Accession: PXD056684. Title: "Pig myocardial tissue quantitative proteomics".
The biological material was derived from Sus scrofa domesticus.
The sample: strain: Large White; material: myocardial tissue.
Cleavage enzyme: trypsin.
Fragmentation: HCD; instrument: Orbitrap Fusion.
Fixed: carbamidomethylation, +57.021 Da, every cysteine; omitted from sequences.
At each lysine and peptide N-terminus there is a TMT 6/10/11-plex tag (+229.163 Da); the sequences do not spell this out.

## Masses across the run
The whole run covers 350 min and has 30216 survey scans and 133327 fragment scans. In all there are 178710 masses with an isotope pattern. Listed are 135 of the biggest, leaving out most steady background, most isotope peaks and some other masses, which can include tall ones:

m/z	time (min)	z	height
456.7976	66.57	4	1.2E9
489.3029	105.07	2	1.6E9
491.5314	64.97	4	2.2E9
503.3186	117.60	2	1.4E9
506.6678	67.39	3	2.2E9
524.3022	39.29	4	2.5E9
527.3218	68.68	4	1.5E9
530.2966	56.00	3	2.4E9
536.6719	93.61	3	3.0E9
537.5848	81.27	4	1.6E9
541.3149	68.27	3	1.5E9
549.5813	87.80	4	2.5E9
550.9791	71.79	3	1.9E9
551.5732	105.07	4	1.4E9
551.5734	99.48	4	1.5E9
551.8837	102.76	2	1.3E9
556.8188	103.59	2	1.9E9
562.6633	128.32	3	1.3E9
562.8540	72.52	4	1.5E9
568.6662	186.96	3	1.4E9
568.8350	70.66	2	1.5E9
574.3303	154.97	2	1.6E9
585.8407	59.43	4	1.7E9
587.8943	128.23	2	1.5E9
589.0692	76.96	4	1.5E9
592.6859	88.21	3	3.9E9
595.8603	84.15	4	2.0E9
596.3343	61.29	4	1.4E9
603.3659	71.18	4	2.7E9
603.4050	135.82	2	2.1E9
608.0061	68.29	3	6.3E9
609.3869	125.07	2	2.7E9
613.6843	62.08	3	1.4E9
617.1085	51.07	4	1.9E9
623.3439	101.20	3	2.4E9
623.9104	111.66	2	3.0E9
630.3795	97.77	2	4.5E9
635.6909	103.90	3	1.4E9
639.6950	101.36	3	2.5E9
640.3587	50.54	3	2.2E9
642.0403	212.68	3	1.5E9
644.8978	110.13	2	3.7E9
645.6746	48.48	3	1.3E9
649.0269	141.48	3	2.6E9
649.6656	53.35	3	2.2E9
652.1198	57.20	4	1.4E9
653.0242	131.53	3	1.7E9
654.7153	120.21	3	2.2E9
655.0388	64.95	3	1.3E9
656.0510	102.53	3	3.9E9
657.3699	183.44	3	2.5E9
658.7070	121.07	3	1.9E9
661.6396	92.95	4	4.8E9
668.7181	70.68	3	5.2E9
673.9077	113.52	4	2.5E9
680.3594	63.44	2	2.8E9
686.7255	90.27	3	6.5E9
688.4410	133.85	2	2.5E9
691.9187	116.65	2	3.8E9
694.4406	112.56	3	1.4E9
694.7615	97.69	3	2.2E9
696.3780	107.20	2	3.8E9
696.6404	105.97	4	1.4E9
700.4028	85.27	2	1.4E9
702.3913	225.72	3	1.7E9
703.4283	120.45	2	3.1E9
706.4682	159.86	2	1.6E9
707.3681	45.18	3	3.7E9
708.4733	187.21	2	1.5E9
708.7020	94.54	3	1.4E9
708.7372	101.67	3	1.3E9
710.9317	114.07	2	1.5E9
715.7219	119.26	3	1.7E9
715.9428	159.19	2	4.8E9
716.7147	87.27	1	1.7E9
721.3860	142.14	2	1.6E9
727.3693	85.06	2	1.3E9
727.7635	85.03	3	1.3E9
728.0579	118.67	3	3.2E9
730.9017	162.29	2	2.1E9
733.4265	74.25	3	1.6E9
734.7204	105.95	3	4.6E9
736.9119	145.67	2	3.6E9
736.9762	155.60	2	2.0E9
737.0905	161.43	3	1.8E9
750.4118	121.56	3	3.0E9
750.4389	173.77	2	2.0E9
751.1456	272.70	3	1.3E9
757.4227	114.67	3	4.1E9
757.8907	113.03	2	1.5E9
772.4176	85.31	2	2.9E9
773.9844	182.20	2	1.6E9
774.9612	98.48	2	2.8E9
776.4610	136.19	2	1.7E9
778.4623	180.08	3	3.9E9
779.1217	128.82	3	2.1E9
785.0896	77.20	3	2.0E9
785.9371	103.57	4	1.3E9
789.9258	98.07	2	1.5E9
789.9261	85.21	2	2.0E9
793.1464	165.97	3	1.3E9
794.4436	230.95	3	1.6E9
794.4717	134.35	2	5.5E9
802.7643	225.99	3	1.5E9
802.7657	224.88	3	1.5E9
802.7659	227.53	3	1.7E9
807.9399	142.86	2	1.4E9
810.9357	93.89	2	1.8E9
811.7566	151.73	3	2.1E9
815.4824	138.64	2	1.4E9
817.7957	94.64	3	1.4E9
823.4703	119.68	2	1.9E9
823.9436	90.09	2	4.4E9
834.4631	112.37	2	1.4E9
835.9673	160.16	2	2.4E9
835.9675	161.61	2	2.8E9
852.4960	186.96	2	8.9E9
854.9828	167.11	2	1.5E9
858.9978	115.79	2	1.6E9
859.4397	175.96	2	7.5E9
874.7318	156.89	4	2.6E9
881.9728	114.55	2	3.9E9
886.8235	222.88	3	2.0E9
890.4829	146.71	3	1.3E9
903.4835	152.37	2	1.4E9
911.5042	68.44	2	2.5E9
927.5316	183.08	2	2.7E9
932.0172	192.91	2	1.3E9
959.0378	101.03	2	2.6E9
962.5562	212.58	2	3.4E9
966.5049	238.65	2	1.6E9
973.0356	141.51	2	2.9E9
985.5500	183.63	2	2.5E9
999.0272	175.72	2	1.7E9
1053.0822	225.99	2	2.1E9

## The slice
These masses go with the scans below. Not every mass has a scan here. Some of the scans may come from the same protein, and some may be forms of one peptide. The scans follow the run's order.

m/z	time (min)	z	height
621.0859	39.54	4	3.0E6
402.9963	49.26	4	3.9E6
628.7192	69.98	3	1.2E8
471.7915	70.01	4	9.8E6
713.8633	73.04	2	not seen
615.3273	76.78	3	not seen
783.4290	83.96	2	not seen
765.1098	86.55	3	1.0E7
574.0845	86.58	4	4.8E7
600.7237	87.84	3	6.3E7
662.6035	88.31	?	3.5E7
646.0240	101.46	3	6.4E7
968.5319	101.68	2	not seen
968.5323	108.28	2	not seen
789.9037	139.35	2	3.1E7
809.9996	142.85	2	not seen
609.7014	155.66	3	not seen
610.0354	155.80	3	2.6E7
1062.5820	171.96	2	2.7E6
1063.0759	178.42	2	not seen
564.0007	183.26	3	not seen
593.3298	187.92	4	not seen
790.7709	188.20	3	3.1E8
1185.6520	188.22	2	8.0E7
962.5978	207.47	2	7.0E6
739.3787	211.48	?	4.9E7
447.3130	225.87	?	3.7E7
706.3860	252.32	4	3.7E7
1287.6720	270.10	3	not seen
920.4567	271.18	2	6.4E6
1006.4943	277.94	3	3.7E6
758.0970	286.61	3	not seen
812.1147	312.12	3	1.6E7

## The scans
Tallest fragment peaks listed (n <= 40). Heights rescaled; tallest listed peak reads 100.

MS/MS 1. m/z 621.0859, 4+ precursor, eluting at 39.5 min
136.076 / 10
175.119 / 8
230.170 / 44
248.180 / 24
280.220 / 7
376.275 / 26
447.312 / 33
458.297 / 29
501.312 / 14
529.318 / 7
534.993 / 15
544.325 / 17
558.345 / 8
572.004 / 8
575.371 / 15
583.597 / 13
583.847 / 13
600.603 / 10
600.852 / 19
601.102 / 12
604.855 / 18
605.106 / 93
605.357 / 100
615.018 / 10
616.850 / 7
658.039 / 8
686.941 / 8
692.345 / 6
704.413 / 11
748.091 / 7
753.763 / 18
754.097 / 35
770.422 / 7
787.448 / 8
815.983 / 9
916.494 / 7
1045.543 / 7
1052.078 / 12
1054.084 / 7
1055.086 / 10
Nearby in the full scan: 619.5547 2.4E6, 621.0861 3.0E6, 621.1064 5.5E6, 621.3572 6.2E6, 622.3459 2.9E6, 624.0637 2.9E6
Candidate sequences: none found

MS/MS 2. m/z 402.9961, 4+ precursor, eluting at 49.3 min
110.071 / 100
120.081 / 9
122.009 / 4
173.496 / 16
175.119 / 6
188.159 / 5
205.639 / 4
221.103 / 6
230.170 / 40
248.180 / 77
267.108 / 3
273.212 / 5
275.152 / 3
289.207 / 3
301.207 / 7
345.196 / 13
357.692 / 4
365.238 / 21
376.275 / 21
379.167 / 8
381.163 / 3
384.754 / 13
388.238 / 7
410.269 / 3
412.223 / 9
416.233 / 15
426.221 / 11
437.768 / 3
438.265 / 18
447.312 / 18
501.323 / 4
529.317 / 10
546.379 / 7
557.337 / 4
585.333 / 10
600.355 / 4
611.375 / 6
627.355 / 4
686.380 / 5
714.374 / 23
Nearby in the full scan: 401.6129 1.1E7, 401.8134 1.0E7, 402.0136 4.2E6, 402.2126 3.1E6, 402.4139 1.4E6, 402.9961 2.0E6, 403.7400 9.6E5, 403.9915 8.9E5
Candidate sequences: {"AHFEHIVVAK": "99%"}
Protein: Enoyl-CoA hydratase, mitochondrial (ECHS1, A0A287AA21)
Labelled peaks:
- imm. H, 110.071
- imm. F, 120.081
- tag ion, 230.170
- internal-EH, 267.108
- a1, 273.212
- b1, 301.207
- b4++, 357.692
- y1, 376.275
- a2, 410.269
- b5++, 426.221
- b2, 438.265
- y2, 447.312
- y3, 546.379
- a3, 557.337
- b3, 585.333
- a4, 686.380
- b4, 714.374

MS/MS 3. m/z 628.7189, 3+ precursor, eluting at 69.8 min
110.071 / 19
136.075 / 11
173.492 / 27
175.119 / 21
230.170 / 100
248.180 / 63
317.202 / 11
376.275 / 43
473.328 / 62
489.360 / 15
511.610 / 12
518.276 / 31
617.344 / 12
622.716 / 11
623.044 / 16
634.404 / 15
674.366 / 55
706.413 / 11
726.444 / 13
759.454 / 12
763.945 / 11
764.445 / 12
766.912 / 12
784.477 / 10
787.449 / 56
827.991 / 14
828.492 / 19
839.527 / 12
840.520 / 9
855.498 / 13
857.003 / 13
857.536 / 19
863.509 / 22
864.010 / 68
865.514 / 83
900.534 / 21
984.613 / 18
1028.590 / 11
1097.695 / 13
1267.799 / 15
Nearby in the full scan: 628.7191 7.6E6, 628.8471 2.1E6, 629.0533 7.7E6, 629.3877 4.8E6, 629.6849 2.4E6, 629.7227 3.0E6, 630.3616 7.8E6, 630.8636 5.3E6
Candidate sequences: {"SSNVGLIQLNRPK": "99%"}
Protein: Enoyl-CoA hydratase, mitochondrial (ECHS1, A0A287AA21)
Labelled peaks:
- tag ion, 230.170
- b1, 317.202
- y1, 376.275
- y2, 473.328
- b3, 518.276
- b4, 617.344
- precursor-H2O+++, 622.716
- precursor-NH3+++, 623.044
- y9++, 634.404
- b5, 674.366
- b11++, 706.413
- y4-NH3, 726.444
- a6, 759.454
- y12++, 784.477
- b6, 787.449
- y5-NH3, 839.527
- b7, 900.534
- y6, 984.613
- b8, 1028.590
- y7, 1097.695
- y9, 1267.799

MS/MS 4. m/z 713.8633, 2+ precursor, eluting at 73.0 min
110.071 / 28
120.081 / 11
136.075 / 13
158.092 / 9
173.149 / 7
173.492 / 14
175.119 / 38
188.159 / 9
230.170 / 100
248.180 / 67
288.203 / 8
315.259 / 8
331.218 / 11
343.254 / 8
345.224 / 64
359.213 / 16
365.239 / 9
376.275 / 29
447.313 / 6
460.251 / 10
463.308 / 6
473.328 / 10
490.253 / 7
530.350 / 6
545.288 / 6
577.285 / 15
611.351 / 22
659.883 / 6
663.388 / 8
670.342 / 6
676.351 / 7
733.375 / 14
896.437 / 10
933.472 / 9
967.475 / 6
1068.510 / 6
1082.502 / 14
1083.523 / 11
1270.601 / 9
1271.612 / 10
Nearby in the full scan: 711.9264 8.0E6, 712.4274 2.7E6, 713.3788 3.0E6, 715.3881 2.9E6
Candidate sequences: {"EMSVGYAN(deam)GIR": "99%"}
Protein: Pyruvate dehydrogenase phosphatase regulatory subunit, mitochondrial (PDPR, A0A0B8RSF3)
Labelled peaks:
- imm. Y, 136.075
- y1-NH3, 158.092
- y1, 175.119
- tag ion, 230.170
- y2, 288.203
- a1, 331.218
- y3, 345.224
- b1, 359.213
- y4, 460.251
- b2, 490.253
- b3, 577.285
- b4, 676.351
- b5, 733.375
- b6, 896.437
- b7, 967.475
- y10, 1068.510
- b8, 1082.502

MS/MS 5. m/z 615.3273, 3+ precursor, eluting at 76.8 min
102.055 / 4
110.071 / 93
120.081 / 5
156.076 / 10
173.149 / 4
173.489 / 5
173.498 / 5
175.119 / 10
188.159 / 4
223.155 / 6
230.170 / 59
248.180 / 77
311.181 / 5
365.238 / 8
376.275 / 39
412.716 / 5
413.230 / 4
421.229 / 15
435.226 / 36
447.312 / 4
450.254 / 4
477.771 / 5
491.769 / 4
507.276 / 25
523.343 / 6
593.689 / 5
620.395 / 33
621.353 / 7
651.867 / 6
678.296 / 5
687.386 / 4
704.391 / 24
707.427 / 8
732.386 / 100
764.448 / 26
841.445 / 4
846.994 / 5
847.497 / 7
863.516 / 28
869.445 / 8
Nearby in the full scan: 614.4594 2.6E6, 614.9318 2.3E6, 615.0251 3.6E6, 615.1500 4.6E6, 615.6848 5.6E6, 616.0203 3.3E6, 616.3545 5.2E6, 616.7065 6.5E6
Candidate sequences: unassigned
Some peaks fit a peptide that may have been co-isolated: YGGPQHIVGSPFK (3+), giving y1 376.275, b2 450.254, b3 507.276, y2 523.343, y3 620.395, y4 707.427, b5 732.386, y5 764.448, y6 863.516, b6 869.445

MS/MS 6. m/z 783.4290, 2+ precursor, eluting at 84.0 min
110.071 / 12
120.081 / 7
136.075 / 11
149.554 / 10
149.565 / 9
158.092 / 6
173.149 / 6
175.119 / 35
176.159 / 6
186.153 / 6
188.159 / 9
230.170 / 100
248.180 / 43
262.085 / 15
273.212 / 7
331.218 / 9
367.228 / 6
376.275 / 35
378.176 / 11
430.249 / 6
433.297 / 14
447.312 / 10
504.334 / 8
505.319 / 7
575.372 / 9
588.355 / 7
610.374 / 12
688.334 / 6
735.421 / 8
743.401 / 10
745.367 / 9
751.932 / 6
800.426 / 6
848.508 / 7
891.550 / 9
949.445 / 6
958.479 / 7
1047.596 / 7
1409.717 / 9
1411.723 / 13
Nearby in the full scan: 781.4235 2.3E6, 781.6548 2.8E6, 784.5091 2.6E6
Candidate sequences: {"TGSIFLAQTQDR": "99%"}
Protein: Pyruvate dehydrogenase phosphatase regulatory subunit, mitochondrial (PDPR, A0A0B8RSF3)
Labelled peaks:
- imm. F, 120.081
- y1-NH3, 158.092
- y1, 175.119
- tag ion, 230.170
- b1, 331.218
- b4, 588.355
- b5, 735.421
- b6, 848.508
- b8, 1047.596

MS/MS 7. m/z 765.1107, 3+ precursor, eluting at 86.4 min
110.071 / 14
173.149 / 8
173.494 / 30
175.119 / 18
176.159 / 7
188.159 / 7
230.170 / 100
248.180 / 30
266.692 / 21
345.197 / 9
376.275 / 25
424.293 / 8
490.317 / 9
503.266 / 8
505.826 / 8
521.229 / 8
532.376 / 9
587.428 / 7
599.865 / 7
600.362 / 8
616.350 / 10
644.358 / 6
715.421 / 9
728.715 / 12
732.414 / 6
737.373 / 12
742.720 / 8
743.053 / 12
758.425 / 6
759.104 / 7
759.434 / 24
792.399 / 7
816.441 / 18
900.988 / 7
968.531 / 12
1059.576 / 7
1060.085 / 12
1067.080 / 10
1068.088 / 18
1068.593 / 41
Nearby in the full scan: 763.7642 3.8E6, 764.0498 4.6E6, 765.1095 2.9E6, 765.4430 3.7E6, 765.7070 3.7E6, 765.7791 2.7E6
Candidate sequences: {"KLFYSTFATEDRK": "99%"}
Protein: Enoyl-CoA hydratase, mitochondrial (ECHS1, A0A287AA21)
Labelled peaks:
- tag ion, 230.170
- y2++, 266.692
- y1, 376.275
- b3++, 424.293
- b4++, 505.826
- y2, 532.376
- b1, 587.428
- b6++, 599.865
- b6++ 13C, 600.362
- precursor-H2O+++, 759.104
- b9++, 759.434

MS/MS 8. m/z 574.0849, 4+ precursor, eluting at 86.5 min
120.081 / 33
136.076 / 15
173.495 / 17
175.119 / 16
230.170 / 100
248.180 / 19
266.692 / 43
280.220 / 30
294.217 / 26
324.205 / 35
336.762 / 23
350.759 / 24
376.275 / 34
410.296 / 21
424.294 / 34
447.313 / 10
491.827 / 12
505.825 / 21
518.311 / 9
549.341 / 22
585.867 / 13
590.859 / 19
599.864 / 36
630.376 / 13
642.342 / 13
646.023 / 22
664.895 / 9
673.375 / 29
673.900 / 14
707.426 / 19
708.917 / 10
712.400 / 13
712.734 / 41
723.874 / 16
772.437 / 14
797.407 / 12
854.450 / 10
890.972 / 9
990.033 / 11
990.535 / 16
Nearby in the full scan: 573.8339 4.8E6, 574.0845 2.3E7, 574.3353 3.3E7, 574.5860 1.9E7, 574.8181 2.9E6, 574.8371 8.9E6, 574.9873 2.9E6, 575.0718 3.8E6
Same neutral mass as scan 7, in a different charge state and at about the same time. Recurring here: scan 7's b3++, b4++, b6++, y1 and y2++.
Candidate sequences: {"KLFYSTFATEDRK": "99%"}
Protein: Enoyl-CoA hydratase, mitochondrial (ECHS1, A0A287AA21)
Labelled peaks:
- imm. F, 120.081
- imm. Y, 136.076
- tag ion, 230.170
- y2++, 266.692
- b1++, 294.217
- y3++, 324.205
- b2++, 350.759
- y1, 376.275
- b3++, 424.294
- b4++, 505.825
- b5++, 549.341
- b6-H2O++, 590.859
- b6++, 599.864
- y3-NH3, 630.376
- y9++, 642.342
- b8++, 708.917
- y10++, 723.874
- y11++, 797.407

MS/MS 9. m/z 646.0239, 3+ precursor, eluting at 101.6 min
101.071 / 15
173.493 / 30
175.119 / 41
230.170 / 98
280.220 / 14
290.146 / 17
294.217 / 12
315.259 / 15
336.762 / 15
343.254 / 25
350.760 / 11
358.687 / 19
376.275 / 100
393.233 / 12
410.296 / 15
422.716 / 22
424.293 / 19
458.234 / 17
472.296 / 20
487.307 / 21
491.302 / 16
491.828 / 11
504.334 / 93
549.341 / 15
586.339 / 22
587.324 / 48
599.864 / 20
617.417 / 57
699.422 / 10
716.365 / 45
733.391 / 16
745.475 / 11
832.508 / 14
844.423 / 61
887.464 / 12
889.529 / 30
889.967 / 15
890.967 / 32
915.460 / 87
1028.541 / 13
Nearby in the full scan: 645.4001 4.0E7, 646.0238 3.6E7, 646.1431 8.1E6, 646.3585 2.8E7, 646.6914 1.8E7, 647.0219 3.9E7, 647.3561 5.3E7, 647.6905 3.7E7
Compared with scan 7, the neutral mass is about 357.26 Da lighter. Shared peaks include that scan's b3++ and b6++. Shifted by that mass: scan 7's y2 to 175.119 (y1 here).
Candidate sequences: {"KLFYSTFATEDR": "90%"}
Protein: Enoyl-CoA hydratase, mitochondrial (ECHS1, A0A287AA21)
Labelled peaks:
- y1, 175.119
- tag ion, 230.170
- y2, 290.146
- b1++, 294.217
- b2++, 350.760
- b3++, 424.293
- b5++, 549.341
- b6++, 599.864

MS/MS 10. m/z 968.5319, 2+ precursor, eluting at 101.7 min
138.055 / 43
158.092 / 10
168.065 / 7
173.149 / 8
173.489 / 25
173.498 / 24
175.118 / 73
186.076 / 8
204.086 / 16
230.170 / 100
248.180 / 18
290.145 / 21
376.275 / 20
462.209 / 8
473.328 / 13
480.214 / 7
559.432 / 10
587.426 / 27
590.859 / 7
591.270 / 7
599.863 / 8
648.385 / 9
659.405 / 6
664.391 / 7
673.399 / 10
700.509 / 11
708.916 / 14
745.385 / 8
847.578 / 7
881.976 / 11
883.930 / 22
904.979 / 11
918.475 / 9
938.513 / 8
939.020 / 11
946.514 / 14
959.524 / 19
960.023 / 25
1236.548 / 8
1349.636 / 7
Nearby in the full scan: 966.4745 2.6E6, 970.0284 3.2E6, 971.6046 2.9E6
Same neutral mass as scan 9, in a different charge state and at about the same time. Recurring here: scan 9's b6++, y1 and y2.
Candidate sequences: {"KLFYSTFATEDR": "99%"}
Protein: Enoyl-CoA hydratase, mitochondrial (ECHS1, A0A287AA21)
Labelled peaks:
- y1-NH3, 158.092
- y1, 175.118
- tag ion, 230.170
- y2, 290.145
- a1, 559.432
- b1, 587.426
- b6-H2O++, 590.859
- y5, 591.270
- b6++, 599.863
- b7-H2O++, 664.391
- b7++, 673.399
- b2, 700.509
- b8++, 708.916
- b3, 847.578
- precursor-H2O++, 959.524
- precursor-NH3++, 960.023
- y10, 1236.548
- y11, 1349.636

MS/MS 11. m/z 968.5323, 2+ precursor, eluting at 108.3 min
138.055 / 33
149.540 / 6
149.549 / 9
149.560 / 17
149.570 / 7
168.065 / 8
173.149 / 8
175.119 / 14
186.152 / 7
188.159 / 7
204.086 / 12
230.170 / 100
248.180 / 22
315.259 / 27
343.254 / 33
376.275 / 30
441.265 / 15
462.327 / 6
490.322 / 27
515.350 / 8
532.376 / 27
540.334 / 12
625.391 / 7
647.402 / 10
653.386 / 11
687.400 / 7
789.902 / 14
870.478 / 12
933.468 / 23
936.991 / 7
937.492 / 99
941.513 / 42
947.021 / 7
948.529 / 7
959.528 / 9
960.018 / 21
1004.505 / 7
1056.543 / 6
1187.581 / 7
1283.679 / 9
Candidate sequences: {"LFYSTFATEDRK": "99%"}
Protein: Enoyl-CoA hydratase, mitochondrial (ECHS1, A0A287AA21)
Labelled peaks:
- tag ion, 230.170
- a1, 315.259
- b1, 343.254
- y1, 376.275
- a2, 462.327
- b2, 490.322
- y2-NH3, 515.350
- y2, 532.376
- a3, 625.391
- y3, 647.402
- b3, 653.386
- y6, 948.529
- precursor-H2O++, 959.528
- precursor-NH3++, 960.018
- y9, 1283.679

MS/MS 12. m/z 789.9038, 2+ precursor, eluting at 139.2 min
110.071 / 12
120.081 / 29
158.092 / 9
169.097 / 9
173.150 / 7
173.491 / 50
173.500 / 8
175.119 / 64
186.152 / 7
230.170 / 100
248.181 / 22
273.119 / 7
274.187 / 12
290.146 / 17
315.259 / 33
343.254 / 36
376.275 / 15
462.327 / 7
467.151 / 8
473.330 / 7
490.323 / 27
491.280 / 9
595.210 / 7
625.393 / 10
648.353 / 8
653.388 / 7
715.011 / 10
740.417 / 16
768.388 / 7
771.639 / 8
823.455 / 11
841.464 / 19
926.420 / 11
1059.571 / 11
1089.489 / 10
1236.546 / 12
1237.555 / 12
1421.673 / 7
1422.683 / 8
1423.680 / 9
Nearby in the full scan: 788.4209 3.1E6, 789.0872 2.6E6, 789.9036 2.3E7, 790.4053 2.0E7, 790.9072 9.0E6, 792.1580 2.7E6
Relative to scan 10, this peptide measures about 357.26 Da lighter. The peaks in common include that scan's y1, y2 and y10. Shifted by that mass: scan 10's b2 to 343.254 (b1 here), b3 to 490.323 (b2 here).
Candidate sequences: {"LFYSTFATEDR": "99%"}
Protein: Enoyl-CoA hydratase, mitochondrial (ECHS1, A0A287AA21)
Labelled peaks:
- imm. F, 120.081
- y1-NH3, 158.092
- y1, 175.119
- tag ion, 230.170
- y2-NH3, 273.119
- y2, 290.146
- a1, 315.259
- b1, 343.254
- a2, 462.327
- b2, 490.323
- a3, 625.393
- b3, 653.388
- b4, 740.417
- b5-H2O, 823.455
- b5, 841.464
- y8, 926.420
- b7, 1059.571
- y9, 1089.489
- y10, 1236.546
- y10 13C, 1237.555

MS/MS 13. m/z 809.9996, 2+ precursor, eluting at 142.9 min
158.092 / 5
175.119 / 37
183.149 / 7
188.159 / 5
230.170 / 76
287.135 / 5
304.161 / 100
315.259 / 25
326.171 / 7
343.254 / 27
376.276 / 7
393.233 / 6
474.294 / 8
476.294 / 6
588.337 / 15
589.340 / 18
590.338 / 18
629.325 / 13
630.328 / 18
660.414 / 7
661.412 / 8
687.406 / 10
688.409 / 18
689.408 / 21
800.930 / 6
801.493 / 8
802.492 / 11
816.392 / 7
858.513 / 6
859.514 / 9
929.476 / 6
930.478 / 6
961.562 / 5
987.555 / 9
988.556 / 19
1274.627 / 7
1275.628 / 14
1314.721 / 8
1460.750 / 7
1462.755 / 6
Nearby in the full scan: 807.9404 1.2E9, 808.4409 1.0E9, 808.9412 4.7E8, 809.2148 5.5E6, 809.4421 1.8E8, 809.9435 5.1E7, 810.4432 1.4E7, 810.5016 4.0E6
Candidate sequences: {"YPVNSINILK": "60%", "something unlisted": "40%"}
Protein: T-complex protein 1 subunit alpha (A0A8D1D132), if the peptide is right
Labelled peaks:
- tag ion, 230.170
- y1, 376.276
- b1, 393.233
- precursor-NH3++, 801.493

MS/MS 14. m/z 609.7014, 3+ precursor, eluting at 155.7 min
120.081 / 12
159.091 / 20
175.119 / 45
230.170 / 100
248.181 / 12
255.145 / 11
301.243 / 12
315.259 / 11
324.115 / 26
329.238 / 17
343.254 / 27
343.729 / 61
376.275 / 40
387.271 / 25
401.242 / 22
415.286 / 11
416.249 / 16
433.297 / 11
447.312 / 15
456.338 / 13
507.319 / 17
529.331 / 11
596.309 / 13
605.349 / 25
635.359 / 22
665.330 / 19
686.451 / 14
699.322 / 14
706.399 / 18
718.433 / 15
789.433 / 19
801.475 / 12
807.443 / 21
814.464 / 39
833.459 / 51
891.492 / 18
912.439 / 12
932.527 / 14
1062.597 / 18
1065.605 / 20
Candidate sequences: {"WIGLDLVN(deam)GKPR": "99%"}
Protein: T-complex protein 1 subunit alpha (A0A8D1D132)
Labelled peaks:
- imm. W, 159.091
- y1, 175.119
- tag ion, 230.170
- y2-NH3, 255.145
- y4++, 343.729
- y5++, 401.242
- b1, 416.249
- y7++, 507.319
- b2, 529.331
- y4, 686.451
- y5, 801.475
- b5, 814.464

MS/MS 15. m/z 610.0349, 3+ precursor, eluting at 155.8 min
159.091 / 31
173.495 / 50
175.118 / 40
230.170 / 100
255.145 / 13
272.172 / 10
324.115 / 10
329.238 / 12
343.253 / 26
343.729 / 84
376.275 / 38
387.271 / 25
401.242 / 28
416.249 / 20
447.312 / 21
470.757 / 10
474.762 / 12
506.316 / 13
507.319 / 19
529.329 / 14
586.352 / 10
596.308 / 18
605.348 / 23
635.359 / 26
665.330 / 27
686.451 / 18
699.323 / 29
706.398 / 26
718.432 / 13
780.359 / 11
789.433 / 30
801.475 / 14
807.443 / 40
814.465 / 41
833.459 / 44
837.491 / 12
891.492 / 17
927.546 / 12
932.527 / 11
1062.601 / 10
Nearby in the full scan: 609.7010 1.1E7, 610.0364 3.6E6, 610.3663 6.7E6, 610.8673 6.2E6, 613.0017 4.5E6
Candidate sequences: {"WIGLDLVN(deam)GKPR at M+1": "90%"}
Protein: T-complex protein 1 subunit alpha (A0A8D1D132)
Labelled peaks:
- imm. W, 159.091
- y1, 175.118
- tag ion, 230.170
- y2-NH3, 255.145
- y2, 272.172
- y4++, 343.729
- y5++, 401.242
- b1, 416.249
- y7++, 507.319
- b2, 529.329
- b3, 586.352
- y4, 686.451
- y5, 801.475
- b5, 814.465
- b6, 927.546

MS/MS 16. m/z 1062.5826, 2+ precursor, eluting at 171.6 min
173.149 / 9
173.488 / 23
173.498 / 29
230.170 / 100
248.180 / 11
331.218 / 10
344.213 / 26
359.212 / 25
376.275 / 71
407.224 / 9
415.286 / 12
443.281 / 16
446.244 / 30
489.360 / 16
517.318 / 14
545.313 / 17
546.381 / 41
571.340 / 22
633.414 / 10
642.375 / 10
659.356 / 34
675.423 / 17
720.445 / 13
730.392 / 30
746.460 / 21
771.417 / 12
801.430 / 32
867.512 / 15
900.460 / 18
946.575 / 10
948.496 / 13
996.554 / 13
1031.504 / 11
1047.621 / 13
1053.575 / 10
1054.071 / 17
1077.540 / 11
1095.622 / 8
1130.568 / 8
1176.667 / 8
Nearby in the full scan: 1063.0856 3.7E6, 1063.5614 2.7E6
Candidate sequences: {"ESVNAAFETSLAEGLK": "99%"}
Protein: Enoyl-CoA hydratase, mitochondrial (ECHS1, A0A287AA21)
Labelled peaks:
- tag ion, 230.170
- a1, 331.218
- b1, 359.212
- y1, 376.275
- b2, 446.244
- y2, 489.360
- a3, 517.318
- b3, 545.313
- y3, 546.381
- b4, 659.356
- y4, 675.423
- b5, 730.392
- y5, 746.460
- b6, 801.430
- y7, 946.575
- b7, 948.496
- y8, 1047.621
- precursor-H2O++, 1053.575
- precursor-NH3++, 1054.071
- b8, 1077.540
- y9, 1176.667
Probably co-isolated: NVQAEEMVEFSSGLK (2+), giving b2 443.281, b3 571.340, y4 633.414, b4 642.375, y5 720.445, b5 771.417, y6 867.512, b6 900.460, y7 996.554, b7 1031.504, y8 1095.622, b8 1130.568

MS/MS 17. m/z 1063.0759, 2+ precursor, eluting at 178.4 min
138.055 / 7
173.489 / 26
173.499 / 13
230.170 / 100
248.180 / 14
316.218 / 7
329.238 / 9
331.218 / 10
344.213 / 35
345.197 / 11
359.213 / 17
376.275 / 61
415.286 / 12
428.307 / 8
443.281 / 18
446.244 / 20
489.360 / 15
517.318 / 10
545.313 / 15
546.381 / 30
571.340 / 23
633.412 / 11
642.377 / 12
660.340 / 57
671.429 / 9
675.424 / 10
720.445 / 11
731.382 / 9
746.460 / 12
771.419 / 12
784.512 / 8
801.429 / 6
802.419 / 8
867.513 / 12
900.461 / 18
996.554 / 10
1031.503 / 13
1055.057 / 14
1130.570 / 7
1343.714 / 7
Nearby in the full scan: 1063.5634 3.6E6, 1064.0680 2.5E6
Compared with scan 16, the neutral mass is about 0.99 Da heavier. Recurring here: that scan's b1, b2, b3, y1, y2, y3, y4 and y5. Shifted by that mass: scan 16's b4 to 660.340, b5 to 731.382, b6 to 802.419.
Candidate sequences: {"ESVN(deam)AAFETSLAEGLK": "99%"}
Protein: Enoyl-CoA hydratase, mitochondrial (ECHS1, A0A287AA21)
Labelled peaks:
- tag ion, 230.170
- a1, 331.218
- b1, 359.213
- y1, 376.275
- b2, 446.244
- y2, 489.360
- a3, 517.318
- b3, 545.313
- y3, 546.381
- b4, 660.340
- y4, 675.424
- b5, 731.382
- y5, 746.460
- b6, 802.419

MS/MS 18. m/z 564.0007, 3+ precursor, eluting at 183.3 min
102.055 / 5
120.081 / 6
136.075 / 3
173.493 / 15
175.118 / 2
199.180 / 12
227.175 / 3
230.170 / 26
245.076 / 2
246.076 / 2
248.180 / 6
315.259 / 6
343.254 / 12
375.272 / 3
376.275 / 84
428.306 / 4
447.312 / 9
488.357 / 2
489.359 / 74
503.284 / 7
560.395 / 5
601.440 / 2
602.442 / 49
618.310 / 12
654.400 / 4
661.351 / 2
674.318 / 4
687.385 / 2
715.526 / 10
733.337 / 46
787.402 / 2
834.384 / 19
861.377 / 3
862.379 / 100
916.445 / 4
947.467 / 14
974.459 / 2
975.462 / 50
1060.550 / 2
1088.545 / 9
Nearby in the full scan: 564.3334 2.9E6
Candidate sequences: {"ICDDELILIK": "99%"}
Protein: T-complex protein 1 subunit alpha (A0A8D1D132)
Labelled peaks:
- imm. E, 102.055
- internal-LI-CO, 199.180
- internal-LI, 227.175
- tag ion, 230.170
- internal-DE, 245.076
- a1, 315.259
- b1, 343.254
- y1, 376.275
- y2, 489.359
- b2, 503.284
- y3, 602.442
- b3, 618.310
- y4, 715.526
- b4, 733.337
- a5, 834.384
- b5, 862.379
- a6, 947.467
- b6, 975.462
- a7, 1060.550
- b7, 1088.545

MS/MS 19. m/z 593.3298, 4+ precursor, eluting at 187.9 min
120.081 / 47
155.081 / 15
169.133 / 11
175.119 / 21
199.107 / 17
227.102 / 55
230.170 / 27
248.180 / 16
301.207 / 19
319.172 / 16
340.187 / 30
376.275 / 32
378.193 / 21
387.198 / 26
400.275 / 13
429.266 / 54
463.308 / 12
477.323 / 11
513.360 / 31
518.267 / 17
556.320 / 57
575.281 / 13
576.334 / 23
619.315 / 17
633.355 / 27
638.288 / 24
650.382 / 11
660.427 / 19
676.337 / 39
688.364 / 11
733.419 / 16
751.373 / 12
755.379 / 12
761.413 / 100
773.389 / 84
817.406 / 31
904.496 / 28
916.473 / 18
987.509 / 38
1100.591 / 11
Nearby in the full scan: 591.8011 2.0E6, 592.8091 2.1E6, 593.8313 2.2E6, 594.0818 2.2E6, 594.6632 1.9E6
Candidate sequences: {"AQFGQPEILLGTIPGTGGTQR": "98%"}
Protein: Enoyl-CoA hydratase, mitochondrial (ECHS1, A0A287AA21)
Labelled peaks:
- imm. F, 120.081
- internal-PG, 155.081
- y1, 175.119
- internal-PE-CO, 199.107
- internal-PE, 227.102
- tag ion, 230.170
- b1, 301.207
- internal-PEI, 340.187
- y8-H2O++, 378.193
- y8++, 387.198
- b2, 429.266
- y5, 518.267
- b3, 576.334
- y6, 619.315
- b4, 633.355
- y7, 676.337
- a5, 733.419
- y8-H2O, 755.379
- b5, 761.413
- y8, 773.389
- b7, 987.509
- b8, 1100.591

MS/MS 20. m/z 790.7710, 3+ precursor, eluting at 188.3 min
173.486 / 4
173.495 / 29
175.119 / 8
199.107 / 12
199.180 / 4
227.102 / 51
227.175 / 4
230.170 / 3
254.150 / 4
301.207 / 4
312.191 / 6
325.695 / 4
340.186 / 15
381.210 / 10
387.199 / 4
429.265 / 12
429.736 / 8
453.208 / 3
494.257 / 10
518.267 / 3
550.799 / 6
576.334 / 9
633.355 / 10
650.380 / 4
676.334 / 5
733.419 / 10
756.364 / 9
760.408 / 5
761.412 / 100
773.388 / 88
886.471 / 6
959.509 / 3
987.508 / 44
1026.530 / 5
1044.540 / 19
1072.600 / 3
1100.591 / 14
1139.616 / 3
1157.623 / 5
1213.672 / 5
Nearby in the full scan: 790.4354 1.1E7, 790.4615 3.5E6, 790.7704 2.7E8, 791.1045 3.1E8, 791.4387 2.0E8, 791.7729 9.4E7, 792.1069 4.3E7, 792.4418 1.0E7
The same neutral mass as scan 19, in a different charge state and at about the same time. Recurring here: scan 19's b5, b7, b8, y1, y5, y7, y8 and y8++.
Candidate sequences: {"AQFGQPEILLGTIPGTGGTQR": "90%", "AQFGQPEILLTGIPGTGGTQR": "5%"}
These differ by one swap of neighbours.
Protein: Enoyl-CoA hydratase, mitochondrial (ECHS1, A0A287AA21)
Labelled peaks for the leading candidate:
- y1, 175.119
- internal-PE-CO, 199.107
- internal-IL-CO, 199.180
- internal-PE, 227.102
- internal-IL, 227.175
- tag ion, 230.170
- b1, 301.207
- internal-TIP, 312.191
- internal-PEI, 340.186
- y8++, 387.199
- b2, 429.265
- y5, 518.267
- b3, 576.334
- b4, 633.355
- y7, 676.334
- a5, 733.419
- y8-NH3, 756.364
- b5, 761.412
- y8, 773.388
- y9, 886.471
- a7, 959.509
- b7, 987.508
- y11-H2O, 1026.530
- y11, 1044.540
- a8, 1072.600
- b8, 1100.591
- y12-H2O, 1139.616
- y12, 1157.623
- b9, 1213.672

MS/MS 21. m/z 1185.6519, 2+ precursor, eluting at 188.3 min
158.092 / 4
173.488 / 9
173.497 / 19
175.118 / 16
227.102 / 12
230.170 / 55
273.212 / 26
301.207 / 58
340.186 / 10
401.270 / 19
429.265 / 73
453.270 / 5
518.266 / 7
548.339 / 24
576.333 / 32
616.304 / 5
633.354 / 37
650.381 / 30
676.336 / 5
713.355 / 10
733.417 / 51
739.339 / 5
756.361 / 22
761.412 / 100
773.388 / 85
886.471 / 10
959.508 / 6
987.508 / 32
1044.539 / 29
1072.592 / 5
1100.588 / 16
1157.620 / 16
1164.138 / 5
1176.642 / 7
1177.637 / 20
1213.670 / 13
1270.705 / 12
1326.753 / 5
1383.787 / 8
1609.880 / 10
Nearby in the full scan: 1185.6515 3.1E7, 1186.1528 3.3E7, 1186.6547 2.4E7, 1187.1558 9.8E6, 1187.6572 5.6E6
The same neutral mass as scan 19, at another charge and at about the same time. Shared peaks include scan 19's b4, b5, b7, b8, y1, y5, y7 and y8.
Candidate sequences: {"AQFGQPEILLGTIPGTGGTQR": "99%"}
Protein: Enoyl-CoA hydratase, mitochondrial (ECHS1, A0A287AA21)
Labelled peaks:
- y1-NH3, 158.092
- y1, 175.118
- internal-PE, 227.102
- tag ion, 230.170
- a1, 273.212
- b1, 301.207
- internal-PEI, 340.186
- a2, 401.270
- b2, 429.265
- internal-PEIL, 453.270
- y5, 518.266
- a3, 548.339
- b3, 576.333
- b4, 633.354
- y7, 676.336
- a5, 733.417
- y8-NH3, 756.361
- b5, 761.412
- y8, 773.388
- y9, 886.471
- a7, 959.508
- b7, 987.508
- y11, 1044.539
- a8, 1072.592
- b8, 1100.588
- y12, 1157.620
- precursor-H2O++, 1176.642
- b9, 1213.670
- y13, 1270.705
- b10, 1326.753
- b11, 1383.787
- y16, 1609.880

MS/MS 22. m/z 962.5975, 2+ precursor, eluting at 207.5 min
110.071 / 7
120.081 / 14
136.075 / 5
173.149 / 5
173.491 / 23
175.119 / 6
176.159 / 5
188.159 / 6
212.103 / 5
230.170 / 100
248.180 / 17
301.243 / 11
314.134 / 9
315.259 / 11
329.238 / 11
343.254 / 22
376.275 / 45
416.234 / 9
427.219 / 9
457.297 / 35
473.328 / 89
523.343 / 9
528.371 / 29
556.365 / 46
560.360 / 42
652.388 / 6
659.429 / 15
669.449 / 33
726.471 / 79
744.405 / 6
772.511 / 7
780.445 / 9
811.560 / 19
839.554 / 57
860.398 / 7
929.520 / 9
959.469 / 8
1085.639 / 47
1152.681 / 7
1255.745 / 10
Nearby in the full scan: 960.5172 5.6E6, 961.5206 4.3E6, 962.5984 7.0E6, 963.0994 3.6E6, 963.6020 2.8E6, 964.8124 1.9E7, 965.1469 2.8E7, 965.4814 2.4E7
Candidate sequences: {"LNVIGIPSEIVSPK": "99%"}
Protein: Pyruvate dehydrogenase phosphatase regulatory subunit, mitochondrial (PDPR, A0A0B8RSF3)
Labelled peaks:
- tag ion, 230.170
- internal-PSE, 314.134
- a1, 315.259
- b1, 343.254
- y1, 376.275
- internal-IPSE, 427.219
- b2, 457.297
- y2, 473.328
- a3, 528.371
- b3, 556.365
- y3, 560.360
- y4, 659.429
- b4, 669.449
- b5, 726.471
- y5, 772.511
- a6, 811.560
- b6, 839.554
- y8, 1085.639
- b9, 1152.681
- y10, 1255.745

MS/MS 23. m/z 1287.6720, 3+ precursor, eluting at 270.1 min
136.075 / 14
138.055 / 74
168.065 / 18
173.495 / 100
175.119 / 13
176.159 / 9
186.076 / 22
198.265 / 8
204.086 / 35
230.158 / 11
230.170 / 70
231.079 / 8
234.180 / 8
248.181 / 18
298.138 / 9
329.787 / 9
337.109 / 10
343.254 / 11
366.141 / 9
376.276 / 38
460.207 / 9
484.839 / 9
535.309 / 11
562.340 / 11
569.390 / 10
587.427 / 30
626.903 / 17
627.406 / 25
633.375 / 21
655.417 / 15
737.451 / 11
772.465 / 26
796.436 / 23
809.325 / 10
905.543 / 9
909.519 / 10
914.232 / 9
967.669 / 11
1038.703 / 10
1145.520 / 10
Candidate sequences: {"KPVIAAVN(deam)GYALGGGCELAMMCDIIYAGEK at M+1": "90%"}
Protein: Enoyl-CoA hydratase, mitochondrial (ECHS1, A0A287AA21)
Labelled peaks:
- imm. Y, 136.075
- tag ion, 230.170
- y1, 376.276
- y3, 562.340
- b7++, 569.390
- b1, 587.427
- b8++, 626.903
- b8++ 13C, 627.406
- y4, 633.375
- b9++, 655.417
- b11++, 772.465
- y5, 796.436
- b15-H2O++, 905.543
- y6, 909.519
- b5, 967.669
- b6, 1038.703

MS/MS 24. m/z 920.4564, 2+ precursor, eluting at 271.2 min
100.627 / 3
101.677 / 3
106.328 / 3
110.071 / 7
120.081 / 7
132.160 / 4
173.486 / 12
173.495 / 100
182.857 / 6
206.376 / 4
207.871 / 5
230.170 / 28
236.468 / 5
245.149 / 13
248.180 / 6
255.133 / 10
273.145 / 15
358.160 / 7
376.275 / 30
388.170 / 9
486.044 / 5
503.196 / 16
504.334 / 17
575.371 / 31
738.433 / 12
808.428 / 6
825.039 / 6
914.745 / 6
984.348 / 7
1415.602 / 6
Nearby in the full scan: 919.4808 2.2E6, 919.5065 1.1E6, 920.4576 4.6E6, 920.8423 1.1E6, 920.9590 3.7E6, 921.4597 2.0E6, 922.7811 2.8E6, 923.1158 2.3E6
Candidate sequences: no reliable match

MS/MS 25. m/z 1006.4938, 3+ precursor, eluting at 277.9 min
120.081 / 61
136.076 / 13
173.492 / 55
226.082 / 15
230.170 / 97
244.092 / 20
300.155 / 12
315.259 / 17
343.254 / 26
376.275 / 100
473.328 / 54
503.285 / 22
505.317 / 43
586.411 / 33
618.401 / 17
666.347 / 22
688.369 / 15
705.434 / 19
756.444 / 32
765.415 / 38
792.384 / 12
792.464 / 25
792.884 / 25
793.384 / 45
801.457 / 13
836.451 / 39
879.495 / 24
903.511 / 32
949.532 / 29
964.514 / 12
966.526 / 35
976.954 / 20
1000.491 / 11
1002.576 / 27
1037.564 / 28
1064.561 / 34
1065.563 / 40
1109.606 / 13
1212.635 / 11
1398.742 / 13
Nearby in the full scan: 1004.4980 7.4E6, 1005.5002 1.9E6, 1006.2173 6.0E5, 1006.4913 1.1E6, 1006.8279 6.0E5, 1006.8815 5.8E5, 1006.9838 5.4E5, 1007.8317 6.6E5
Candidate sequences: unknown
Some peaks fit a peptide that may have been co-isolated: LVAENFVSESLSIPSCPLEELPK (3+), giving y1 376.275, y2 473.328, y3 586.411, b5 756.444, b6 903.511, b7 1002.576, y10 1398.742

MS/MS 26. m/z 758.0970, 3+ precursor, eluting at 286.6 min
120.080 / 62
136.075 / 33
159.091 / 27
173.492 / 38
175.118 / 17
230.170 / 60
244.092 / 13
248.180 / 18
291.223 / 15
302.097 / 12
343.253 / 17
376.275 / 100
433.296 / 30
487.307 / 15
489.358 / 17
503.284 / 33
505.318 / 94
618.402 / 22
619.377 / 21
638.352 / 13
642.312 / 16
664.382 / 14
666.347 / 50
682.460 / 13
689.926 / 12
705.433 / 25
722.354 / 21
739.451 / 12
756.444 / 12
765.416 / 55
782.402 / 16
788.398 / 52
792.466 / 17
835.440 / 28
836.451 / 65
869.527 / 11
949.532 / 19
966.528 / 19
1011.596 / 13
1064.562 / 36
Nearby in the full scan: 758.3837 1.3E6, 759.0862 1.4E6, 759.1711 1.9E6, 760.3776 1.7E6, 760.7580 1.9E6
Candidate sequences: {"FESEILEAISQNPVVIVR": "90%"}
Protein: ATP-dependent RNA helicase A (DHX9, A0A8D1SV51)
Labelled peaks:
- imm. F, 120.080
- y1, 175.118
- tag ion, 230.170
- y6, 682.460
- b4, 722.354
- b5, 835.440
- y9, 1011.596

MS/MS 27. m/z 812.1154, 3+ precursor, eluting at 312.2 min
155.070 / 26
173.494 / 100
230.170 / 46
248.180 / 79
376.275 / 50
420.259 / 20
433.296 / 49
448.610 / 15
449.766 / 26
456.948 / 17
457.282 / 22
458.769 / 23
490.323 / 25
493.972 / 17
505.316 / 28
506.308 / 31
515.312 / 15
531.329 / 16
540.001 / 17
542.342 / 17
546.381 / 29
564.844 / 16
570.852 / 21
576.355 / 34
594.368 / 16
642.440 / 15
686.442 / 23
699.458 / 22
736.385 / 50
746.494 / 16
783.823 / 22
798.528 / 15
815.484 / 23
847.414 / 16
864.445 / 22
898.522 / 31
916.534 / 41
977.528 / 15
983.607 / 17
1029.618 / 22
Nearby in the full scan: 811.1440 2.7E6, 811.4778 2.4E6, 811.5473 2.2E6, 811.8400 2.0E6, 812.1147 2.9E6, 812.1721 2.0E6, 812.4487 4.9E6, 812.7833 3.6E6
Candidate sequences: {"IFPVETLVEEAIQCAEK": "99%"}
Protein: Enoyl-CoA hydratase, mitochondrial (ECHS1, A0A287AA21)
Labelled peaks:
- tag ion, 230.170
- y1, 376.275
- b2, 490.323
- y2, 505.316
- y3, 576.355
- b4, 686.442
- y4, 736.385
- b5, 815.484
- y5-NH3, 847.414
- y5, 864.445
- b6-H2O, 898.522
- b6, 916.534
- y6, 977.528
- b7, 1029.618
Probably co-isolated: ITVVGVGQVGMACAISILGK (3+), giving y2 433.296, y3 546.381, b4 642.440, b5 699.458, y5 746.494, b6 798.528, b8 983.607

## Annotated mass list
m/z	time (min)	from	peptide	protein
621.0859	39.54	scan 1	unassigned	-
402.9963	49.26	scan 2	AHFEHIVVAK	ECHS1
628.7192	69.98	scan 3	SSNVGLIQLNRPK	ECHS1
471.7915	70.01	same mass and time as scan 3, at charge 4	SSNVGLIQLNRPK	ECHS1
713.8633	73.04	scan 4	EMSVGYAN(deam)GIR	PDPR
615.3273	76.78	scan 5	unassigned	-
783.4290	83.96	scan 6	TGSIFLAQTQDR	PDPR
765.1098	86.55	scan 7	KLFYSTFATEDRK	ECHS1
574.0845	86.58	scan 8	KLFYSTFATEDRK	ECHS1
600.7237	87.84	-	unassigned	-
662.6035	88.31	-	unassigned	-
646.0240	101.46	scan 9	KLFYSTFATEDR	ECHS1
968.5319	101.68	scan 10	KLFYSTFATEDR	ECHS1
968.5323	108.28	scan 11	LFYSTFATEDRK	ECHS1
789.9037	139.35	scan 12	LFYSTFATEDR	ECHS1
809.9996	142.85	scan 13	YPVNSINILK (uncertain)	T-complex protein 1 subunit alpha (A0A8D1D132), if the peptide is right
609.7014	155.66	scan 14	WIGLDLVN(deam)GKPR	T-complex protein 1 subunit alpha (A0A8D1D132)
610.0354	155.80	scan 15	WIGLDLVN(deam)GKPR at M+1	T-complex protein 1 subunit alpha (A0A8D1D132)
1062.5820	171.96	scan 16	ESVNAAFETSLAEGLK	ECHS1
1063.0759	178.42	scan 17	ESVN(deam)AAFETSLAEGLK	ECHS1
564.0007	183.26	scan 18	ICDDELILIK	T-complex protein 1 subunit alpha (A0A8D1D132)
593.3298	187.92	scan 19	AQFGQPEILLGTIPGTGGTQR	ECHS1
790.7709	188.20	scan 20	AQFGQPEILLGTIPGTGGTQR	ECHS1
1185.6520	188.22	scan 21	AQFGQPEILLGTIPGTGGTQR	ECHS1
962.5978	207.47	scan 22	LNVIGIPSEIVSPK	PDPR
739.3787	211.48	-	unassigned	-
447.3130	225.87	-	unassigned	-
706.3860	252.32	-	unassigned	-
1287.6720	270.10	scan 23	KPVIAAVN(deam)GYALGGGCELAMMCDIIYAGEK at M+1	ECHS1
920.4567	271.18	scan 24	unassigned	-
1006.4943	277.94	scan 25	unassigned	-
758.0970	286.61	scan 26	FESEILEAISQNPVVIVR	DHX9
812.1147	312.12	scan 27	IFPVETLVEEAIQCAEK	ECHS1

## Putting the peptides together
- Scans 2, 3, 7, 8, 9, 10, 11, 12, 16, 17, 19, 20, 21, 23 and 27: 10 peptides of Enoyl-CoA hydratase, mitochondrial (ECHS1, A0A287AA21). These scans cover residues 69-78, 82-94, 166-216, 250-266, 280-295 and 299-311 of its 328 residues.
- Scans 4, 6 and 22: 3 peptides of Pyruvate dehydrogenase phosphatase regulatory subunit, mitochondrial (PDPR, A0A0B8RSF3). These scans cover residues 124-135, 146-159 and 654-664 of its 878 residues.
- Scans 14, 15 and 18: 2 peptides of T-complex protein 1 subunit alpha (A0A8D1D132). These scans cover residues 359-368 and 488-499 of its 559 residues. Scan 13 may belong here too.